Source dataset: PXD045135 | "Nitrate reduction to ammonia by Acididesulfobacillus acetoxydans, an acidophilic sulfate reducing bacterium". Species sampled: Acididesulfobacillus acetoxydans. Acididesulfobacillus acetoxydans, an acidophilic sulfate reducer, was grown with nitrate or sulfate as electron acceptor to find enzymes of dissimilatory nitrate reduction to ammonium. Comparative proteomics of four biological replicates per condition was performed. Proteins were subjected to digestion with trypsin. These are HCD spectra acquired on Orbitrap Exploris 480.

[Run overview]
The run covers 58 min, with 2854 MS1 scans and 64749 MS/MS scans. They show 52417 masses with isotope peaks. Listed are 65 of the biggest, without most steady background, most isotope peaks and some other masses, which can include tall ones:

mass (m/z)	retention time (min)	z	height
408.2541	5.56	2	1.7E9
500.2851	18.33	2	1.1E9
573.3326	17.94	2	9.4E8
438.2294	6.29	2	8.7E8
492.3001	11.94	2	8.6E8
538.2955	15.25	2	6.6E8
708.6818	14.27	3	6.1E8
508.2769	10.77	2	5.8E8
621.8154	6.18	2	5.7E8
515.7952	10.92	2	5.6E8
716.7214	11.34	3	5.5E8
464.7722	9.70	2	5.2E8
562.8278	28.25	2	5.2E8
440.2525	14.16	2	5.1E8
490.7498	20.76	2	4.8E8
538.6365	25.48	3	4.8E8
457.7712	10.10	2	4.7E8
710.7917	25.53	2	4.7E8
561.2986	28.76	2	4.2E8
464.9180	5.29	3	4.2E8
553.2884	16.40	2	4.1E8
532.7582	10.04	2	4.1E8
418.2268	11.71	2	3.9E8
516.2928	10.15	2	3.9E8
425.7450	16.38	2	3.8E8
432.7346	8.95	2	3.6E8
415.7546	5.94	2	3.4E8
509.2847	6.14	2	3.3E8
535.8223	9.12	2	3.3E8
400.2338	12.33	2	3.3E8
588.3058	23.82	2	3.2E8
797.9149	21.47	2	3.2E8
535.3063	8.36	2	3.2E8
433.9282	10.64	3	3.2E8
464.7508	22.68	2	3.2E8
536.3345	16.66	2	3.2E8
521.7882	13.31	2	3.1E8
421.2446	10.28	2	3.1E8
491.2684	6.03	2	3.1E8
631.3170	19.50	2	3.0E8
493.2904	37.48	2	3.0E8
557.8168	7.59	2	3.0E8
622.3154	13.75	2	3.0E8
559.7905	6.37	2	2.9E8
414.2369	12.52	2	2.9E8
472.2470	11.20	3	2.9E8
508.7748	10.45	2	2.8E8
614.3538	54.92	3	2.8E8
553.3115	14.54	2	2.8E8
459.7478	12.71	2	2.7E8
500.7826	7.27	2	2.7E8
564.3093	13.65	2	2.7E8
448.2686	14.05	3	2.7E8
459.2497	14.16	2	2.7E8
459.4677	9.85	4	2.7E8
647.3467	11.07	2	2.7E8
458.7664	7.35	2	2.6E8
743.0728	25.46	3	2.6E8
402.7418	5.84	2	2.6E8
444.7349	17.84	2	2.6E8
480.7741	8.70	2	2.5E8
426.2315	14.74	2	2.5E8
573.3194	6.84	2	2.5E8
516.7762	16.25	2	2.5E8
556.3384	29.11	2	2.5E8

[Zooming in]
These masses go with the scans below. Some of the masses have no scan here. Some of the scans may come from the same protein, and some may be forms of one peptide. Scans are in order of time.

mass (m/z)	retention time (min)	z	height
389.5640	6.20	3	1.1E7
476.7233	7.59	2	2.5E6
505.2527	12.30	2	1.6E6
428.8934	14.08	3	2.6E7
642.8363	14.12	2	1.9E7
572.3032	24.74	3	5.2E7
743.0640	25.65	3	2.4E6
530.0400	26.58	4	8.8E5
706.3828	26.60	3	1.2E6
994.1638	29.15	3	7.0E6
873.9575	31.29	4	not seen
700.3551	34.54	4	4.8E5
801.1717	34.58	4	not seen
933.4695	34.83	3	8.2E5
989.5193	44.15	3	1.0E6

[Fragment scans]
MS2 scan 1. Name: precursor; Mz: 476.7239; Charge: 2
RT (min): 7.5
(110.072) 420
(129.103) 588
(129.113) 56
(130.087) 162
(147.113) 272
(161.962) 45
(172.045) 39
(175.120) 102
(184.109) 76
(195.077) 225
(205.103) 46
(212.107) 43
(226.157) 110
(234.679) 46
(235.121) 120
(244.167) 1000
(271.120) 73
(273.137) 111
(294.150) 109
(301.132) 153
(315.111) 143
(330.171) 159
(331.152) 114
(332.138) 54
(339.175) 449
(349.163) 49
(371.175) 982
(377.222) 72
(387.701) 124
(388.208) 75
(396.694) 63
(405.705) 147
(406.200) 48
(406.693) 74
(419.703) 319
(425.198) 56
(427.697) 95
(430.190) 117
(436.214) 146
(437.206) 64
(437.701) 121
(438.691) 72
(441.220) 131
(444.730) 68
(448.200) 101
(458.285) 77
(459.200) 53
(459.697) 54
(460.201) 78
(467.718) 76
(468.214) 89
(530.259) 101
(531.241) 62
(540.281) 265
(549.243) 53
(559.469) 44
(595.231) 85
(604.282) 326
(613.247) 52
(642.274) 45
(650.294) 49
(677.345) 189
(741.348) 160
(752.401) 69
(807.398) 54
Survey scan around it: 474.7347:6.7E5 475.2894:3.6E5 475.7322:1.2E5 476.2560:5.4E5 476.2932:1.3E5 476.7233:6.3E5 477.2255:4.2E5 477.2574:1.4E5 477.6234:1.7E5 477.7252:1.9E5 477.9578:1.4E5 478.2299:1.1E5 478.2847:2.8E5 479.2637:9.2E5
Suggested sequence: NPHYFM(+15.99)K
Est. probability: 0.99
From: Periplasmic oligopeptide-binding protein (DEACI_1014, A0A8S0WWL1)
Identified fragments: 110.072 immonium H; 129.103 y1-H2O; 130.087 y1-NH3; 147.113 y1; 184.109 a2; 195.077 b2-NH3; 212.107 b2; 294.150 y2; 331.152 b3-H2O; 332.138 b3-NH3; 339.175 y5-CH4SO++; 349.163 b3; 371.175 y5++; 377.222 y3-CH4SO; 387.701 y6-CH4SO++; 419.703 y6++; 441.220 y3; 448.200 int. HYF; 467.718 prec-H2O++; 468.214 prec-NH3++; 540.281 y4-CH4SO; 604.282 y4; 642.274 b5-NH3; 677.345 y5-CH4SO; 741.348 y5

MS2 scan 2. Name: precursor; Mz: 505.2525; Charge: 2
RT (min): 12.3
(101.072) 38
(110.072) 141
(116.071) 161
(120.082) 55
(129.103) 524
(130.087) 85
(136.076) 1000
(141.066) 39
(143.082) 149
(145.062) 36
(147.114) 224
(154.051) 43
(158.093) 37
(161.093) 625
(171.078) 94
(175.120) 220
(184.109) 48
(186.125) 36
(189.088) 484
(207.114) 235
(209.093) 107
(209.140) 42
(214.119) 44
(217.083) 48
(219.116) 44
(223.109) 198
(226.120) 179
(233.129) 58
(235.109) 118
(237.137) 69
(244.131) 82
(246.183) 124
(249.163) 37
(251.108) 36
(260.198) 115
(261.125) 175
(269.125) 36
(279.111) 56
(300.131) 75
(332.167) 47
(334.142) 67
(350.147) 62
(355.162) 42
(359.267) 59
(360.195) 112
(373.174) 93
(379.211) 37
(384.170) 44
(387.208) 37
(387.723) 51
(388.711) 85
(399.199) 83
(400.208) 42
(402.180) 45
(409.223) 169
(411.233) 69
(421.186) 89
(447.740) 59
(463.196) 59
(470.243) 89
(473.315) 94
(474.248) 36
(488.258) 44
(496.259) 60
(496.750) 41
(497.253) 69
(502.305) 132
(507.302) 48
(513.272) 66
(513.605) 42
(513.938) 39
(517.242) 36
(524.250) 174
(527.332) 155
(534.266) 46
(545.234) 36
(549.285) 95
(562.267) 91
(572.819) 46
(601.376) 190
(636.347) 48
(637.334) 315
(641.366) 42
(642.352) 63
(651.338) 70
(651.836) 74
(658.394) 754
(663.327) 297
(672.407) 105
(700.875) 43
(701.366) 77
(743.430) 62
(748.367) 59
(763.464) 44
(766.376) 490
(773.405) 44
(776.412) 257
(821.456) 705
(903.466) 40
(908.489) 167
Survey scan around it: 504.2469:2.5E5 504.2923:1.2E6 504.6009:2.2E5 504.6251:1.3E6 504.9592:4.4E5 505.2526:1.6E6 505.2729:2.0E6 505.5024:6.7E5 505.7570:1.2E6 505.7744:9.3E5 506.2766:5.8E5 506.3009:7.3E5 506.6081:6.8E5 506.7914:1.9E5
Suggested sequence: DKELDFSR
Est. probability: 0.99
From: Periplasmic oligopeptide-binding protein (DEACI_1014, A0A8S0WWL1)
Identified fragments: 120.082 immonium F; 158.093 y1-NH3; 175.120 y1; 226.120 b2-H2O; 244.131 b2; 355.162 b3-H2O; 373.174 b3; 409.223 y3; 447.740 y7++; 524.250 y4; 637.334 y5; 748.367 y6-H2O; 766.376 y6

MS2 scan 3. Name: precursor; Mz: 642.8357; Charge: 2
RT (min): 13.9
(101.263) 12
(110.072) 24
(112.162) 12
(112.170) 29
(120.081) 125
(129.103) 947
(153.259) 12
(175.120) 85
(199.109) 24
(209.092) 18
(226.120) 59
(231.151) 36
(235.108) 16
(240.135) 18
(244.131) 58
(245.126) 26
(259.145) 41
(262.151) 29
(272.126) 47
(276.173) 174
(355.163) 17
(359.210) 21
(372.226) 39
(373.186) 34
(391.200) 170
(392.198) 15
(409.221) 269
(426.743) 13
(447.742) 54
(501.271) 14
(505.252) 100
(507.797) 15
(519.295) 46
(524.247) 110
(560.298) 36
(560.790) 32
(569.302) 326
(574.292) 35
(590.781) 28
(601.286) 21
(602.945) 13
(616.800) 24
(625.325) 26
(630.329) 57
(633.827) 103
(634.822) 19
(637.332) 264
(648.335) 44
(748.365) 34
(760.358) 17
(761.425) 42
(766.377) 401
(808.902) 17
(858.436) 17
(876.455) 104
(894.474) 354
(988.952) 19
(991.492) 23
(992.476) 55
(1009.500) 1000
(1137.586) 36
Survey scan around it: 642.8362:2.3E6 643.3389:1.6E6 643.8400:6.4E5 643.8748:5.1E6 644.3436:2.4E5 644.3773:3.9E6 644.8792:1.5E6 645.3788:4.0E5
Relative to scan 2, this peptide measures about 275.17 Da heavier. Shared peaks include scan 2's y1, y3, y4, y5, y6 and y7++. Moved by the same mass: scan 2's b2 to 519.295 (b4 here), b3 to 648.335 (b5 here).
Suggested sequence: FKDKELDFSR
Est. probability: 0.99
From: Periplasmic oligopeptide-binding protein (DEACI_1014, A0A8S0WWL1)
Identified fragments: 120.081 immonium F; 175.120 y1; 235.108 int. FS; 244.131 int. KD; 245.126 y2-NH3; 259.145 b2-NH3; 262.151 y2; 276.173 b2; 372.226 int. KDK; 373.186 b3-H2O; 391.200 b3; 392.198 y3-NH3; 409.221 y3; 447.742 y7++; 501.271 int. KDKE; 505.252 y8++; 519.295 b4; 524.247 y4; 560.298 y9-H2O++; 560.790 y9-NH3++; 569.302 y9++; 630.329 b5-H2O; 633.827 prec-H2O++; 637.332 y5; 648.335 b5; 748.365 y6-H2O; 761.425 b6; 766.377 y6; 858.436 b7-H2O; 876.455 b7; 894.474 y7; 991.492 y8-H2O; 992.476 y8-NH3; 1009.500 y8; 1137.586 y9

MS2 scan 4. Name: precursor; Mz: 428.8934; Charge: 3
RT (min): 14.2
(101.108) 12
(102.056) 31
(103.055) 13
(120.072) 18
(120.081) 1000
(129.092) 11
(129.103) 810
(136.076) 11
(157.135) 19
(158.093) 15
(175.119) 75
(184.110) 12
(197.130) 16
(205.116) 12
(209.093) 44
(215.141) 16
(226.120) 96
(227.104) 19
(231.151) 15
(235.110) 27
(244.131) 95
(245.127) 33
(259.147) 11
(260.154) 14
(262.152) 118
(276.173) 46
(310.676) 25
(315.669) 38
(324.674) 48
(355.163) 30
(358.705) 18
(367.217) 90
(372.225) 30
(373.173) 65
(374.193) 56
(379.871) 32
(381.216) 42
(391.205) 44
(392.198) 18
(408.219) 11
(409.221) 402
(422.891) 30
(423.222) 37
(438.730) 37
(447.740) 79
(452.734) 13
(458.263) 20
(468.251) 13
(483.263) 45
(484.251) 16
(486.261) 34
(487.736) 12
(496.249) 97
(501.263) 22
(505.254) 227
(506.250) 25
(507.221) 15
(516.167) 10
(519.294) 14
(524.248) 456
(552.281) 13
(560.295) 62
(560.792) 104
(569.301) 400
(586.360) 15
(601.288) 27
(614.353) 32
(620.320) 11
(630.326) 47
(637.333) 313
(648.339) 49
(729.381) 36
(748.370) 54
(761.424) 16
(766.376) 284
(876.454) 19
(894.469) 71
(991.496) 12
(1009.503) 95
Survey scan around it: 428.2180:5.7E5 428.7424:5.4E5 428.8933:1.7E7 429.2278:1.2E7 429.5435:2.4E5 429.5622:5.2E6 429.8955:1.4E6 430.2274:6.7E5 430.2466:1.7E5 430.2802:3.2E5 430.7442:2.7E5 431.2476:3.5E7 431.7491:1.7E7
Same neutral mass as scan 3, in a different charge state and at about the same time. Recurring here: scan 3's y4, y5, y6, y7, y7++, y8, y8++ and y9++.
Suggested sequence: FKDKELDFSR
Est. probability: 0.99
From: Periplasmic oligopeptide-binding protein (DEACI_1014, A0A8S0WWL1)
Identified fragments: 101.108 immonium K; 102.056 immonium E; 120.081 immonium F; 158.093 y1-NH3; 175.119 y1; 205.116 y3++; 235.110 int. FS; 244.131 int. KD; 245.127 y2-NH3; 259.147 b2-NH3; 260.154 b4++; 262.152 y2; 276.173 b2; 315.669 b5-H2O++; 324.674 b5++; 355.163 int. DKE-H2O; 372.225 int. KDK; 373.173 int. DKE; 379.871 y9+++; 381.216 b6++; 391.205 b3; 392.198 y3-NH3; 409.221 y3; 422.891 prec-H2O+++; 423.222 prec-NH3+++; 438.730 b7++; 447.740 y7++; 486.261 int. DKEL; 496.249 y8-H2O++; 505.254 y8++; 507.221 y4-NH3; 519.294 b4; 524.248 y4; 560.295 y9-H2O++; 560.792 y9-NH3++; 569.301 y9++; 630.326 b5-H2O; 637.333 y5; 648.339 b5; 748.370 y6-H2O; 761.424 b6; 766.376 y6; 876.454 b7; 894.469 y7; 991.496 y8-H2O; 1009.503 y8

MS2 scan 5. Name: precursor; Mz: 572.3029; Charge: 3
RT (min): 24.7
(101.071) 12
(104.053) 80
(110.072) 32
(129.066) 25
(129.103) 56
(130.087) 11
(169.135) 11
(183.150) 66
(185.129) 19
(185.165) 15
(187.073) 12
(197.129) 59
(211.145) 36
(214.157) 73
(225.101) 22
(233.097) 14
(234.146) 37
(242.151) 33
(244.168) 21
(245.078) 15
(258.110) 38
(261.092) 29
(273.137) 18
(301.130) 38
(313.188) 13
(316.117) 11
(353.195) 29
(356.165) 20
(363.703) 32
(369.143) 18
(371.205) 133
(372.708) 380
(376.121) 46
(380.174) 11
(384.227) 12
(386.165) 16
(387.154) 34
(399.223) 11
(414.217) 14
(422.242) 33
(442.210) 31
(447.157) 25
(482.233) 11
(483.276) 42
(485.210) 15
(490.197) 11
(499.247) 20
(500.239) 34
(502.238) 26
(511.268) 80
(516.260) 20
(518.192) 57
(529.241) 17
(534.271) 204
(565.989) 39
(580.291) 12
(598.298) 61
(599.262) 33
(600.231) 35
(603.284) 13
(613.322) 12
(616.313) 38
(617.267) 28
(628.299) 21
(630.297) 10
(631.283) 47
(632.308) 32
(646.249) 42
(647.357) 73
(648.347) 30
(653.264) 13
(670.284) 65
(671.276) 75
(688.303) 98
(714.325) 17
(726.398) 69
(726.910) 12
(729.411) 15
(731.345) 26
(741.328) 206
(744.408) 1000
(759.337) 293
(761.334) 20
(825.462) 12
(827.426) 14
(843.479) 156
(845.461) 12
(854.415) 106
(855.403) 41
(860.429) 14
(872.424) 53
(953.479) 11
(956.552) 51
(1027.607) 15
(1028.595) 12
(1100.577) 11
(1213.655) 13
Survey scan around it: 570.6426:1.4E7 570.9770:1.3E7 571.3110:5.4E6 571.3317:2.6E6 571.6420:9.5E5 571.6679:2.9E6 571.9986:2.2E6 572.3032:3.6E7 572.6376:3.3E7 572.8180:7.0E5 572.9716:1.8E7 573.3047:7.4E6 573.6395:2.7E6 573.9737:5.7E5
Suggested sequence: QIMEDAAIVPIYHSK
Est. probability: 0.99
From: Periplasmic oligopeptide-binding protein (DEACI_1014, A0A8S0WWL1)
Identified fragments: 101.071 a1; 104.053 immonium M; 110.072 immonium H; 129.103 y1-H2O; 130.087 y1-NH3; 169.135 int. VP-CO; 183.150 int. PI-CO; 185.129 int. AI; 187.073 int. DA; 197.129 int. VP; 211.145 int. PI; 214.157 a2; 225.101 int. HS; 233.097 int. ME-CO; 234.146 y2; 242.151 b2; 245.078 int. ED; 258.110 int. DAA; 261.092 int. ME; 273.137 int. YH-CO; 301.130 int. YH; 316.117 int. EDA; 353.195 y3-H2O; 356.165 b3-NH3; 363.703 y6-H2O++; 371.205 y3; 372.708 y6++; 376.121 int. MED; 387.154 int. EDAA; 414.217 int. IYH; 422.242 y7++; 447.157 int. MEDA; 485.210 b4-NH3; 502.238 b4; 511.268 int. PIYH; 516.260 y4-H2O; 534.271 y4; 598.298 int. PIYHS; 599.262 b5-H2O; 600.231 b5-NH3; 617.267 b5; 647.357 y5; 670.284 b6-H2O; 671.276 b6-NH3; 688.303 b6; 726.398 y6-H2O; 731.345 a7; 741.328 b7-H2O; 744.408 y6; 759.337 b7; 825.462 y7-H2O; 843.479 y7; 854.415 b8-H2O; 855.403 b8-NH3; 872.424 b8; 953.479 b9-H2O; 956.552 y8; 1027.607 y9; 1213.655 y11

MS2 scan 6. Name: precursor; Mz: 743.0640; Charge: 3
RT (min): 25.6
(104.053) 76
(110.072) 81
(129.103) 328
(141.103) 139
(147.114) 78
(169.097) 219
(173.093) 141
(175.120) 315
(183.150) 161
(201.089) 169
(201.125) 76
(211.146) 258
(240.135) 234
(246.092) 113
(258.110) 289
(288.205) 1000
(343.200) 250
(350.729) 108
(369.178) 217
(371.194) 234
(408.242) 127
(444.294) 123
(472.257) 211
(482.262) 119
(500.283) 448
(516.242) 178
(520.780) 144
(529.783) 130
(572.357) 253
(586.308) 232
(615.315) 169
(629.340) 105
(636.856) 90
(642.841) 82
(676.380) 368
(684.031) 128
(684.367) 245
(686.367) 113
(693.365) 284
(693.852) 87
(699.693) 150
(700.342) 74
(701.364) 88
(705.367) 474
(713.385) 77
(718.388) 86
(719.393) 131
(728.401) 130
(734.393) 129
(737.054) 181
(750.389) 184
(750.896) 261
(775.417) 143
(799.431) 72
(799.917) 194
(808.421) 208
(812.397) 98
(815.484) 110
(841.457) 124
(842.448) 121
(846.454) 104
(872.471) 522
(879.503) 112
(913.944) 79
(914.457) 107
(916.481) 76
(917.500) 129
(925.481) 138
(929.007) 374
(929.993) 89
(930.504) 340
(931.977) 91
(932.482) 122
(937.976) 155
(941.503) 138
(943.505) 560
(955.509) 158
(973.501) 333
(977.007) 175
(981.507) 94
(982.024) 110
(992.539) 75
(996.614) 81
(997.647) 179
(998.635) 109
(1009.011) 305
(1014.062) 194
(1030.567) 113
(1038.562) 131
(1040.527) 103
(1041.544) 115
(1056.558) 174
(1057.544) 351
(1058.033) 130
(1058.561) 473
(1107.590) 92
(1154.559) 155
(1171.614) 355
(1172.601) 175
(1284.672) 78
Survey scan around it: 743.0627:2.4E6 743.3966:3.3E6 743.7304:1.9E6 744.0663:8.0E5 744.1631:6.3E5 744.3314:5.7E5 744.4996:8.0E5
Suggested sequence: IPAAEFVNTINNPAM(+15.99)KPDIR
Est. probability: 0.99
From: Periplasmic oligopeptide-binding protein (DEACI_1014, A0A8S0WWL1)
Identified fragments: 104.053 immonium M; 175.120 y1; 183.150 a2; 211.146 b2; 240.135 int. PAA; 288.205 y2; 369.178 int. PAAE; 472.257 y8++; 482.262 b5; 500.283 y4; 586.308 y10++; 615.315 int. PAAEFV; 629.340 b6; 642.841 y11++; 684.367 y12-H2O++; 693.365 y12++; 705.367 y19+++; 718.388 y13-CH4SO++; 728.401 b7; 737.054 prec-H2O+++; 750.389 y13++; 750.896 y13++ iso1; 775.417 y6; 799.917 y14++; 842.448 b8; 846.454 y7; 879.503 y8-CH4SO; 925.481 b9-H2O; 937.976 y16++; 941.503 y17-CH4SO++; 943.505 b9; 973.501 y17++; 1009.011 y18++; 1038.562 b10-H2O; 1040.527 y9-NH3; 1056.558 b10; 1057.544 y9; 1107.590 y10-CH4SO; 1154.559 y10-NH3; 1284.672 b12
Probable co-eluting peptide: AEGLIKDVETIQDDKQGVIR, 3+, precursor 743.07. Ions: 201.089 b2; 258.110 b3; 371.194 b4; 444.294 y4; 572.357 y5; 930.504 y8; 955.509 b9; 1058.561 y9

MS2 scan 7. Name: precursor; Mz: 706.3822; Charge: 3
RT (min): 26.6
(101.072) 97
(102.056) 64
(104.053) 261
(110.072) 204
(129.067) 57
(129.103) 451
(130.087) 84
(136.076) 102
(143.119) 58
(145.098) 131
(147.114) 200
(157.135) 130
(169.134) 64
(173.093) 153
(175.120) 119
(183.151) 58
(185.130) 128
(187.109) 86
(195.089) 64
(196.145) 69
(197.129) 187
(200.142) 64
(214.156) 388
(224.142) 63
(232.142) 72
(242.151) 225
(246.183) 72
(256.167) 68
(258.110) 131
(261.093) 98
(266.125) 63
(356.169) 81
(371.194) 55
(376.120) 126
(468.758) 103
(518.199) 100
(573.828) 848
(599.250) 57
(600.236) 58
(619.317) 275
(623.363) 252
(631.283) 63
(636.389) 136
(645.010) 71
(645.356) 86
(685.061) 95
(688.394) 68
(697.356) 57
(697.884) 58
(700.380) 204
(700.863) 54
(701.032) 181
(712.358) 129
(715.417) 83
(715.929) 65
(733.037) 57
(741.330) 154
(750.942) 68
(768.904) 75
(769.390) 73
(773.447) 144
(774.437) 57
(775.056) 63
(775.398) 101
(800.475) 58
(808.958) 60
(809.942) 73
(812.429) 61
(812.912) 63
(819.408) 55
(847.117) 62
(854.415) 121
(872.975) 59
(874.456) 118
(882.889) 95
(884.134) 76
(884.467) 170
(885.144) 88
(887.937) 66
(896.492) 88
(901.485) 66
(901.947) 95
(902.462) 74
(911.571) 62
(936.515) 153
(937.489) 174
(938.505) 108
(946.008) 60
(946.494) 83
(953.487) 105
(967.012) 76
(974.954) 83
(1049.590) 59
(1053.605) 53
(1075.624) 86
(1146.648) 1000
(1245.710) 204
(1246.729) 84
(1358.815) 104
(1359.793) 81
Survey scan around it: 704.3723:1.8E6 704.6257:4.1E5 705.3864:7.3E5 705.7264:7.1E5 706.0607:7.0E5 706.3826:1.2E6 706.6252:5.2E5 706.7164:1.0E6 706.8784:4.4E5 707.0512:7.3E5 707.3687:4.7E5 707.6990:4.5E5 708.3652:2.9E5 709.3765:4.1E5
Relative to scan 5, this peptide measures about 402.24 Da heavier. Shared peaks include scan 5's b2. Moved by the same mass: scan 5's y2 to 636.389 (y5 here), y3 to 773.447 (y6 here), y4 to 936.515 (y7 here), y5 to 1049.590 (y8 here), y6 to 1146.648 (y9 here).
Suggested sequence: QIMEDAAIVPIYHSKVFR
Est. probability: 0.99
From: Periplasmic oligopeptide-binding protein (DEACI_1014, A0A8S0WWL1)
Identified fragments: 101.072 a1; 102.056 immonium E; 104.053 immonium M; 110.072 immonium H; 136.076 immonium Y; 157.135 int. AI-CO; 169.134 int. VP-CO; 175.120 y1; 185.130 int. AI; 197.129 int. VP; 214.156 a2; 224.142 b2-H2O; 242.151 b2; 256.167 int. AAI; 258.110 int. DAA; 261.093 int. ME; 356.169 b3-NH3; 371.194 int. DAAI; 376.120 int. MED; 468.758 y7++; 573.828 y9++; 599.250 b5-H2O; 600.236 b5-NH3; 623.363 y10++; 636.389 y5; 700.380 prec-H2O+++; 715.417 y12++; 741.330 b7-H2O; 750.942 y13++; 773.447 y6; 854.415 b8-H2O; 872.975 y15++; 936.515 y7; 938.505 y16++; 953.487 b9-H2O; 1049.590 y8; 1146.648 y9; 1245.710 y10; 1358.815 y11

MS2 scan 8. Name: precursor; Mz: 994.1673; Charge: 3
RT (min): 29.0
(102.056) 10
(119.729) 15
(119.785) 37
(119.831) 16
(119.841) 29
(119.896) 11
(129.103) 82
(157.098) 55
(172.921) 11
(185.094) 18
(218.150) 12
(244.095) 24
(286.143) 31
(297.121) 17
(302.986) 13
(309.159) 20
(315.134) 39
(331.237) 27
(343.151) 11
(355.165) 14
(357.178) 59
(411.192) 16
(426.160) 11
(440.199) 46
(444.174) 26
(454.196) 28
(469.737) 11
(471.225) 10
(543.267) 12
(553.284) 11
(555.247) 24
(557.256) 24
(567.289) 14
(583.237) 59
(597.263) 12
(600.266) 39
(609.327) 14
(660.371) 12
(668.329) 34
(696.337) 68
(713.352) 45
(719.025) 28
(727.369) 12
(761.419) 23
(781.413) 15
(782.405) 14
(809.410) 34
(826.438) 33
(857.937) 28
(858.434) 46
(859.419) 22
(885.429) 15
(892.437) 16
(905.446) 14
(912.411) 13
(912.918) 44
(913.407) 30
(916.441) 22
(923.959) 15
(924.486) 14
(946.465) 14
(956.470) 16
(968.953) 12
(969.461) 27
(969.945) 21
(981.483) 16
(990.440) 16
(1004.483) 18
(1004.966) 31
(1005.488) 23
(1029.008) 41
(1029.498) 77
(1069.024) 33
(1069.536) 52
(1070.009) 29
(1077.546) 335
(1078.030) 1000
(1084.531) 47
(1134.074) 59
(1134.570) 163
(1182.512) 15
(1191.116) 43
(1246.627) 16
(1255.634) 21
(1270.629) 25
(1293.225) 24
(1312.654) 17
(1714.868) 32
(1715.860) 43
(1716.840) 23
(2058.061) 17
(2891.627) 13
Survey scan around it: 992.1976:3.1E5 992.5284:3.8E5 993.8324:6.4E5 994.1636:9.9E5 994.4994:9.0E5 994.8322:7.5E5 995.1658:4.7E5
Suggested sequence: GVEANEILPPNMPGYKAN(+0.98)PAGYSYDLAK
Est. probability: 0.85
From: Periplasmic oligopeptide-binding protein (DEACI_1014, A0A8S0WWL1)
Identified fragments: 102.056 immonium E; 129.103 a2; 157.098 b2; 218.150 y2; 244.095 int. NE; 286.143 b3; 297.121 int. EAN-H2O; 309.159 int. PPN; 315.134 int. EAN; 331.237 y3; 355.165 int. AN(+0.98)PA; 357.178 b4; 440.199 int. PPNM; 444.174 int. EANE; 454.196 b5-NH3; 471.225 b5; 583.237 b6-NH3; 600.266 b6; 609.327 y5; 696.337 b7-NH3; 713.352 b7; 809.410 b8-NH3; 826.438 b8; 858.434 y16++; 859.419 y7; 916.441 y8; 923.959 y17++; 969.461 y9-H2O; 1029.498 y19++; 1069.024 y20-H2O++; 1078.030 y20++; 1084.531 y10; 1134.074 b22-H2O++; 1134.570 b11; 1182.512 y11-NH3; 1191.116 y22++; 1246.627 y23-H2O++; 1255.634 y23++; 1270.629 y12; 1312.654 y24++; 1715.860 y16

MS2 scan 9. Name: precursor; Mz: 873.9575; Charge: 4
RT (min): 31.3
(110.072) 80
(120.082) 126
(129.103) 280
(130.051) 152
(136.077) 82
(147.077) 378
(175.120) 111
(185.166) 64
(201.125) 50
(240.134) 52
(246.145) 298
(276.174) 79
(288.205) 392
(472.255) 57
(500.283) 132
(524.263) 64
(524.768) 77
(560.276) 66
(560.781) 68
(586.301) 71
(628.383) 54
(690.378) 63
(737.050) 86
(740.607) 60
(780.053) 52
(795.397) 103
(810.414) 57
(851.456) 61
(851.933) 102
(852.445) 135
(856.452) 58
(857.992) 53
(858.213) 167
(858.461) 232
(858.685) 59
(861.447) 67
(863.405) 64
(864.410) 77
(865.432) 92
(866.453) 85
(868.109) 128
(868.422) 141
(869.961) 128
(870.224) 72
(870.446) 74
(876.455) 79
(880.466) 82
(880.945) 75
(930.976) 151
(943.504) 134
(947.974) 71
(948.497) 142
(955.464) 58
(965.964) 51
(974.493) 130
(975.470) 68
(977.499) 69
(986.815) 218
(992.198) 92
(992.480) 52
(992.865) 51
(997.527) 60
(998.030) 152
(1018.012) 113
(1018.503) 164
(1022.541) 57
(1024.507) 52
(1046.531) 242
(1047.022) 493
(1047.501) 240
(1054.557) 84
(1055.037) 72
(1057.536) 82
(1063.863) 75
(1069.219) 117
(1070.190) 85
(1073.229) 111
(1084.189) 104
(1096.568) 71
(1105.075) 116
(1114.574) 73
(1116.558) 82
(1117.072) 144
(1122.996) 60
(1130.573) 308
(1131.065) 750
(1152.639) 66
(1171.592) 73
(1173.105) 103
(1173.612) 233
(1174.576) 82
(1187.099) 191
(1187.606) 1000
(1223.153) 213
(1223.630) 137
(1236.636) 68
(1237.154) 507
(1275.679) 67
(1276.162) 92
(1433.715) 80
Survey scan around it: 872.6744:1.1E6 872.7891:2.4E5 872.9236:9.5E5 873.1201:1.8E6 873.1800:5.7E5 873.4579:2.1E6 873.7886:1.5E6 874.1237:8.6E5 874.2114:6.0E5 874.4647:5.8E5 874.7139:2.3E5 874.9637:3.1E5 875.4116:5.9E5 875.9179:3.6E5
Against scan 6, the neutral mass is about 1265.63 Da heavier. The peaks in common include scan 6's y1, y2, y4, y8++, y9 and y10++.
Suggested sequence: FKDKELDFSRIPAAEFVNTINNPAM(+15.99)KPDIR
Est. probability: 0.90
From: Periplasmic oligopeptide-binding protein (DEACI_1014, A0A8S0WWL1)
Identified fragments: 120.082 immonium F; 175.120 y1; 276.174 b2; 288.205 y2; 472.255 y8++; 500.283 y4; 586.301 y10++; 628.383 y5; 690.378 b11++; 737.050 b19+++; 876.455 b7; 943.504 y8; 947.974 b16++; 992.198 y26+++; 997.527 b17++; 1054.557 b18++; 1057.536 y9; 1069.219 b28+++; 1073.229 y28+++; 1096.568 b19-NH3++; 1105.075 b19++; 1171.592 y10; 1275.679 b22++

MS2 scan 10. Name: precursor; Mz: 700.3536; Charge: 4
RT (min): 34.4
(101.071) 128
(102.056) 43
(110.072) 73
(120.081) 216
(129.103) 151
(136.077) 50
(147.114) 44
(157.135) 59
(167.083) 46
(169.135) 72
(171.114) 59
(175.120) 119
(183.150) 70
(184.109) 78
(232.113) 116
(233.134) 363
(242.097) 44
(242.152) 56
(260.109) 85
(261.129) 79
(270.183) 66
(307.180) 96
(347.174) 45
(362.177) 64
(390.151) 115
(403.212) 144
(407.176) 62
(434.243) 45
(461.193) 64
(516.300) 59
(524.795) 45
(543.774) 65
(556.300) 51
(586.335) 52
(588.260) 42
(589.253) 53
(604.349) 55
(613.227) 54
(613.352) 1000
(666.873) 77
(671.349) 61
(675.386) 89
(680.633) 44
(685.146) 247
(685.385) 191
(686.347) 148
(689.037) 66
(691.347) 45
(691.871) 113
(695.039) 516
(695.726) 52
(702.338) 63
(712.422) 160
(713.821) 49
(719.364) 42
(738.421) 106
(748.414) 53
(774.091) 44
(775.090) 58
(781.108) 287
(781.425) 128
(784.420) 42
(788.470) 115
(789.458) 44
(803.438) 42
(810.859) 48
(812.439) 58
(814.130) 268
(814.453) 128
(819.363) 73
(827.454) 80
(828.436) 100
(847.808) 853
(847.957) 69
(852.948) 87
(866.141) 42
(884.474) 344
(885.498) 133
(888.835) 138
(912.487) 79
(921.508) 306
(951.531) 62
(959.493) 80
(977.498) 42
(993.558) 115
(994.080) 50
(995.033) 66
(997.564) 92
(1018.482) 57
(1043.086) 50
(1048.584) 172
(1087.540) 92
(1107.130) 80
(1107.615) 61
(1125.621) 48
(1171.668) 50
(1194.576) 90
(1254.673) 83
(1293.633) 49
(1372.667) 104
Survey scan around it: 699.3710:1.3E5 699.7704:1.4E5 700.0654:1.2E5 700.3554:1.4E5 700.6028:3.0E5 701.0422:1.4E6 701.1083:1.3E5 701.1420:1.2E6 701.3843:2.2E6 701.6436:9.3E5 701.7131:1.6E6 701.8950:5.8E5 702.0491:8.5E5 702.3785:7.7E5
Suggested sequence: NPHYFMKDQYGQQLPYLAGITWK
Est. probability: 0.90
From: Periplasmic oligopeptide-binding protein (DEACI_1014, A0A8S0WWL1)
Identified fragments: 101.071 immonium Q; 110.072 immonium H; 120.081 immonium F; 129.103 y1-H2O; 136.077 immonium Y; 147.114 y1; 184.109 a2; 434.243 y3; 524.795 y9++; 586.335 y5-H2O; 604.349 y5; 675.386 y6; 788.470 y7; 810.859 b13-NH3++; 819.363 b13++; 951.531 y8; 1048.584 y9
Probable co-eluting peptide: QMFAQLKEQLGDVPLPMR, 3+, precursor 701.05. Ions: 175.120 y1; 260.109 b2; 403.212 y3; 407.176 b3; 516.300 y4; 613.352 y5; 712.422 y6; 884.474 y8

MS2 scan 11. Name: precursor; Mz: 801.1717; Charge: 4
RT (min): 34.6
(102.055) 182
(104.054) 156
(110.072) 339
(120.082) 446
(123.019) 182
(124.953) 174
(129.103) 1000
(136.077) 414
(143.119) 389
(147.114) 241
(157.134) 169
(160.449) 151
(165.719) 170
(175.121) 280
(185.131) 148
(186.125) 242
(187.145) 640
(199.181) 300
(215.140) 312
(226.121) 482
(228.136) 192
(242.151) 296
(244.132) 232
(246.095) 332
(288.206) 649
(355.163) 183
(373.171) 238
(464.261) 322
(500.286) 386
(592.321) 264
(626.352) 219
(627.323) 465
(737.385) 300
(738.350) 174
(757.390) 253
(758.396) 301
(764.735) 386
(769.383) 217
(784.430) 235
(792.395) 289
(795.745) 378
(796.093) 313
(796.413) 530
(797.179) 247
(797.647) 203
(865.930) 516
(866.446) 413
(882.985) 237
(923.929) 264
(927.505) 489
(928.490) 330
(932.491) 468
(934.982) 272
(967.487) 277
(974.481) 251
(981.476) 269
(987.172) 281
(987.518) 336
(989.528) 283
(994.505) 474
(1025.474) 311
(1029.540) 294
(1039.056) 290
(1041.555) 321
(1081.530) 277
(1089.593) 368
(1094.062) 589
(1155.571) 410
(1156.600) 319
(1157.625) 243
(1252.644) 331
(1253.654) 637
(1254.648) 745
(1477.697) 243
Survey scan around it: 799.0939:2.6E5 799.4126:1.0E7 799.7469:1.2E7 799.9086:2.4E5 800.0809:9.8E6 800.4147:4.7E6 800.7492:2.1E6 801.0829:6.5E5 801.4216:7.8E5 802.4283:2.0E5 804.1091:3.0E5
Against scan 2, this peptide measures about 2192.17 Da heavier. Shared peaks include scan 2's b2, b3 and y1.
Suggested sequence: DKELDFSRIPAAEFVNTINNPAMKPDIR
Est. probability: 0.90
From: Periplasmic oligopeptide-binding protein (DEACI_1014, A0A8S0WWL1)
Identified fragments: 102.055 immonium E; 104.054 immonium M; 120.082 immonium F; 175.121 y1; 226.121 b2-H2O; 244.132 b2; 288.206 y2; 355.163 b3-H2O; 373.171 b3; 464.261 y8++; 500.286 y4; 927.505 y8; 967.487 b17++; 1029.540 y27+++; 1041.555 y9; 1155.571 y10; 1254.648 b11-H2O

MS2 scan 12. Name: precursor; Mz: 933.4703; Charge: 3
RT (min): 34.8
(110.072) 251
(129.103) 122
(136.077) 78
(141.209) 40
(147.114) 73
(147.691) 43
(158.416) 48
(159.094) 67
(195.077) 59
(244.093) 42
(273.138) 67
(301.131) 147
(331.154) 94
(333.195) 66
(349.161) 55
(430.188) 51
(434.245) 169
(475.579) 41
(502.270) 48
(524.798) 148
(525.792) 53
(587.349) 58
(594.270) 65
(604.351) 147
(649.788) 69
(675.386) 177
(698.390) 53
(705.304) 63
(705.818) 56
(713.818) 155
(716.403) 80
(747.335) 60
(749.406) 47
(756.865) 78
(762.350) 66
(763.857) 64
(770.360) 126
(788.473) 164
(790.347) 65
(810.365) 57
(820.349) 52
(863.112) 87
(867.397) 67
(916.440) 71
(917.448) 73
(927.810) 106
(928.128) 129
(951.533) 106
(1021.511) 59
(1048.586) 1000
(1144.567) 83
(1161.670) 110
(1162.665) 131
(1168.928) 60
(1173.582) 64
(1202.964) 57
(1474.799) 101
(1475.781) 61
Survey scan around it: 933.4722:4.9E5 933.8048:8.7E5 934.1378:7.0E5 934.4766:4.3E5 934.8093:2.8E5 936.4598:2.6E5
Same neutral mass as scan 10, in a different charge state and at about the same time. Shared peaks include that scan's y1, y3, y5, y6, y7, y8, y9 and y9++.
Suggested sequence: NPHYFMKDQYGQQLPYLAGITWK
Est. probability: 0.99
From: Periplasmic oligopeptide-binding protein (DEACI_1014, A0A8S0WWL1)
Identified fragments: 110.072 immonium H; 129.103 y1-H2O; 136.077 immonium Y; 147.114 y1; 159.094 immonium W; 195.077 b2-NH3; 244.093 int. DQ; 273.138 int. HY-CO; 301.131 int. HY; 331.154 b3-H2O; 333.195 y2; 349.161 b3; 434.245 y3; 502.270 int. QLPY; 524.798 y9++; 604.351 y5; 675.386 y6; 762.350 a6; 788.473 y7; 790.347 b6; 810.365 b13-H2O++; 867.397 b14-NH3++; 927.810 prec-NH3+++; 951.533 y8; 1048.586 y9; 1161.670 y10; 1162.665 y10 iso1; 1474.799 y13

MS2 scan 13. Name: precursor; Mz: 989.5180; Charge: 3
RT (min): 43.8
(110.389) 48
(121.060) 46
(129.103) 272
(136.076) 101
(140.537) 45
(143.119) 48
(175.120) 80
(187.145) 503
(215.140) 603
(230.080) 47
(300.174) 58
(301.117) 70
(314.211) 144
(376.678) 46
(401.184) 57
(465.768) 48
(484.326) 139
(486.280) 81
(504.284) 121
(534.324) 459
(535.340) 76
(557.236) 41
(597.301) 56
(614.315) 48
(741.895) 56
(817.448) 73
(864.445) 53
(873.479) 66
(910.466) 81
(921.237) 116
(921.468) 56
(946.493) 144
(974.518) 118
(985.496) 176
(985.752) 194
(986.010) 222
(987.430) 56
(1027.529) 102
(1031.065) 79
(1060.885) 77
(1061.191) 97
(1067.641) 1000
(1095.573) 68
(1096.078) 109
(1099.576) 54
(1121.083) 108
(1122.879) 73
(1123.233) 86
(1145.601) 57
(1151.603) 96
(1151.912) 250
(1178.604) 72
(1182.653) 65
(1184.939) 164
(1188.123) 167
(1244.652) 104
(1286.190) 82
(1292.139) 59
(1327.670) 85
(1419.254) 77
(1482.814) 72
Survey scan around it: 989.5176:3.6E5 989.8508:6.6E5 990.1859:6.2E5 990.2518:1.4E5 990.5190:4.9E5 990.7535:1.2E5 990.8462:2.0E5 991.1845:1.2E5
Suggested sequence: TLVANDLWYFYVNNADPPFNKPLVR
Est. probability: 0.90
From: Periplasmic oligopeptide-binding protein (DEACI_1014, A0A8S0WWL1)
Identified fragments: 136.076 immonium Y; 175.120 y1; 187.145 a2; 215.140 b2; 230.080 int. ND; 300.174 int. LW; 301.117 int. AND; 314.211 b3; 484.326 y4; 534.324 y9++; 614.315 b6; 1027.529 y17++; 1067.641 y9

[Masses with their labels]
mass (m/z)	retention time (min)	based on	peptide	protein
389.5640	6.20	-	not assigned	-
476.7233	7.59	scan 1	NPHYFM(+15.99)K	Periplasmic oligopeptide-binding protein (A0A8S0WWL1)
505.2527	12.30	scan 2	DKELDFSR	Periplasmic oligopeptide-binding protein (A0A8S0WWL1)
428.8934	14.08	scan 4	FKDKELDFSR	Periplasmic oligopeptide-binding protein (A0A8S0WWL1)
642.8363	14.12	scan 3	FKDKELDFSR	Periplasmic oligopeptide-binding protein (A0A8S0WWL1)
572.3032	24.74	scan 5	QIMEDAAIVPIYHSK	Periplasmic oligopeptide-binding protein (A0A8S0WWL1)
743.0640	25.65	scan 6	IPAAEFVNTINNPAM(+15.99)KPDIR	Periplasmic oligopeptide-binding protein (A0A8S0WWL1)
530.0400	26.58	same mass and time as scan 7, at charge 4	QIMEDAAIVPIYHSKVFR	Periplasmic oligopeptide-binding protein (A0A8S0WWL1)
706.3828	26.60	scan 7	QIMEDAAIVPIYHSKVFR	Periplasmic oligopeptide-binding protein (A0A8S0WWL1)
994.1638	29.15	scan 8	GVEANEILPPNMPGYKAN(+0.98)PAGYSYDLAK	Periplasmic oligopeptide-binding protein (A0A8S0WWL1)
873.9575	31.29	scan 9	FKDKELDFSRIPAAEFVNTINNPAM(+15.99)KPDIR	Periplasmic oligopeptide-binding protein (A0A8S0WWL1)
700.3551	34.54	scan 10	NPHYFMKDQYGQQLPYLAGITWK	Periplasmic oligopeptide-binding protein (A0A8S0WWL1)
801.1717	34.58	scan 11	DKELDFSRIPAAEFVNTINNPAMKPDIR	Periplasmic oligopeptide-binding protein (A0A8S0WWL1)
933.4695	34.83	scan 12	NPHYFMKDQYGQQLPYLAGITWK	Periplasmic oligopeptide-binding protein (A0A8S0WWL1)
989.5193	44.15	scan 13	TLVANDLWYFYVNNADPPFNKPLVR	Periplasmic oligopeptide-binding protein (A0A8S0WWL1)

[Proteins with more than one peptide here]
- Scans 1, 2, 3, 4, 5, 6, 7, 8, 9, 10, 11, 12 and 13: 11 peptides of Periplasmic oligopeptide-binding protein (DEACI_1014, A0A8S0WWL1). These scans cover residues 251-273, 285-339, 359-386 and 517-534 of its 569 residues.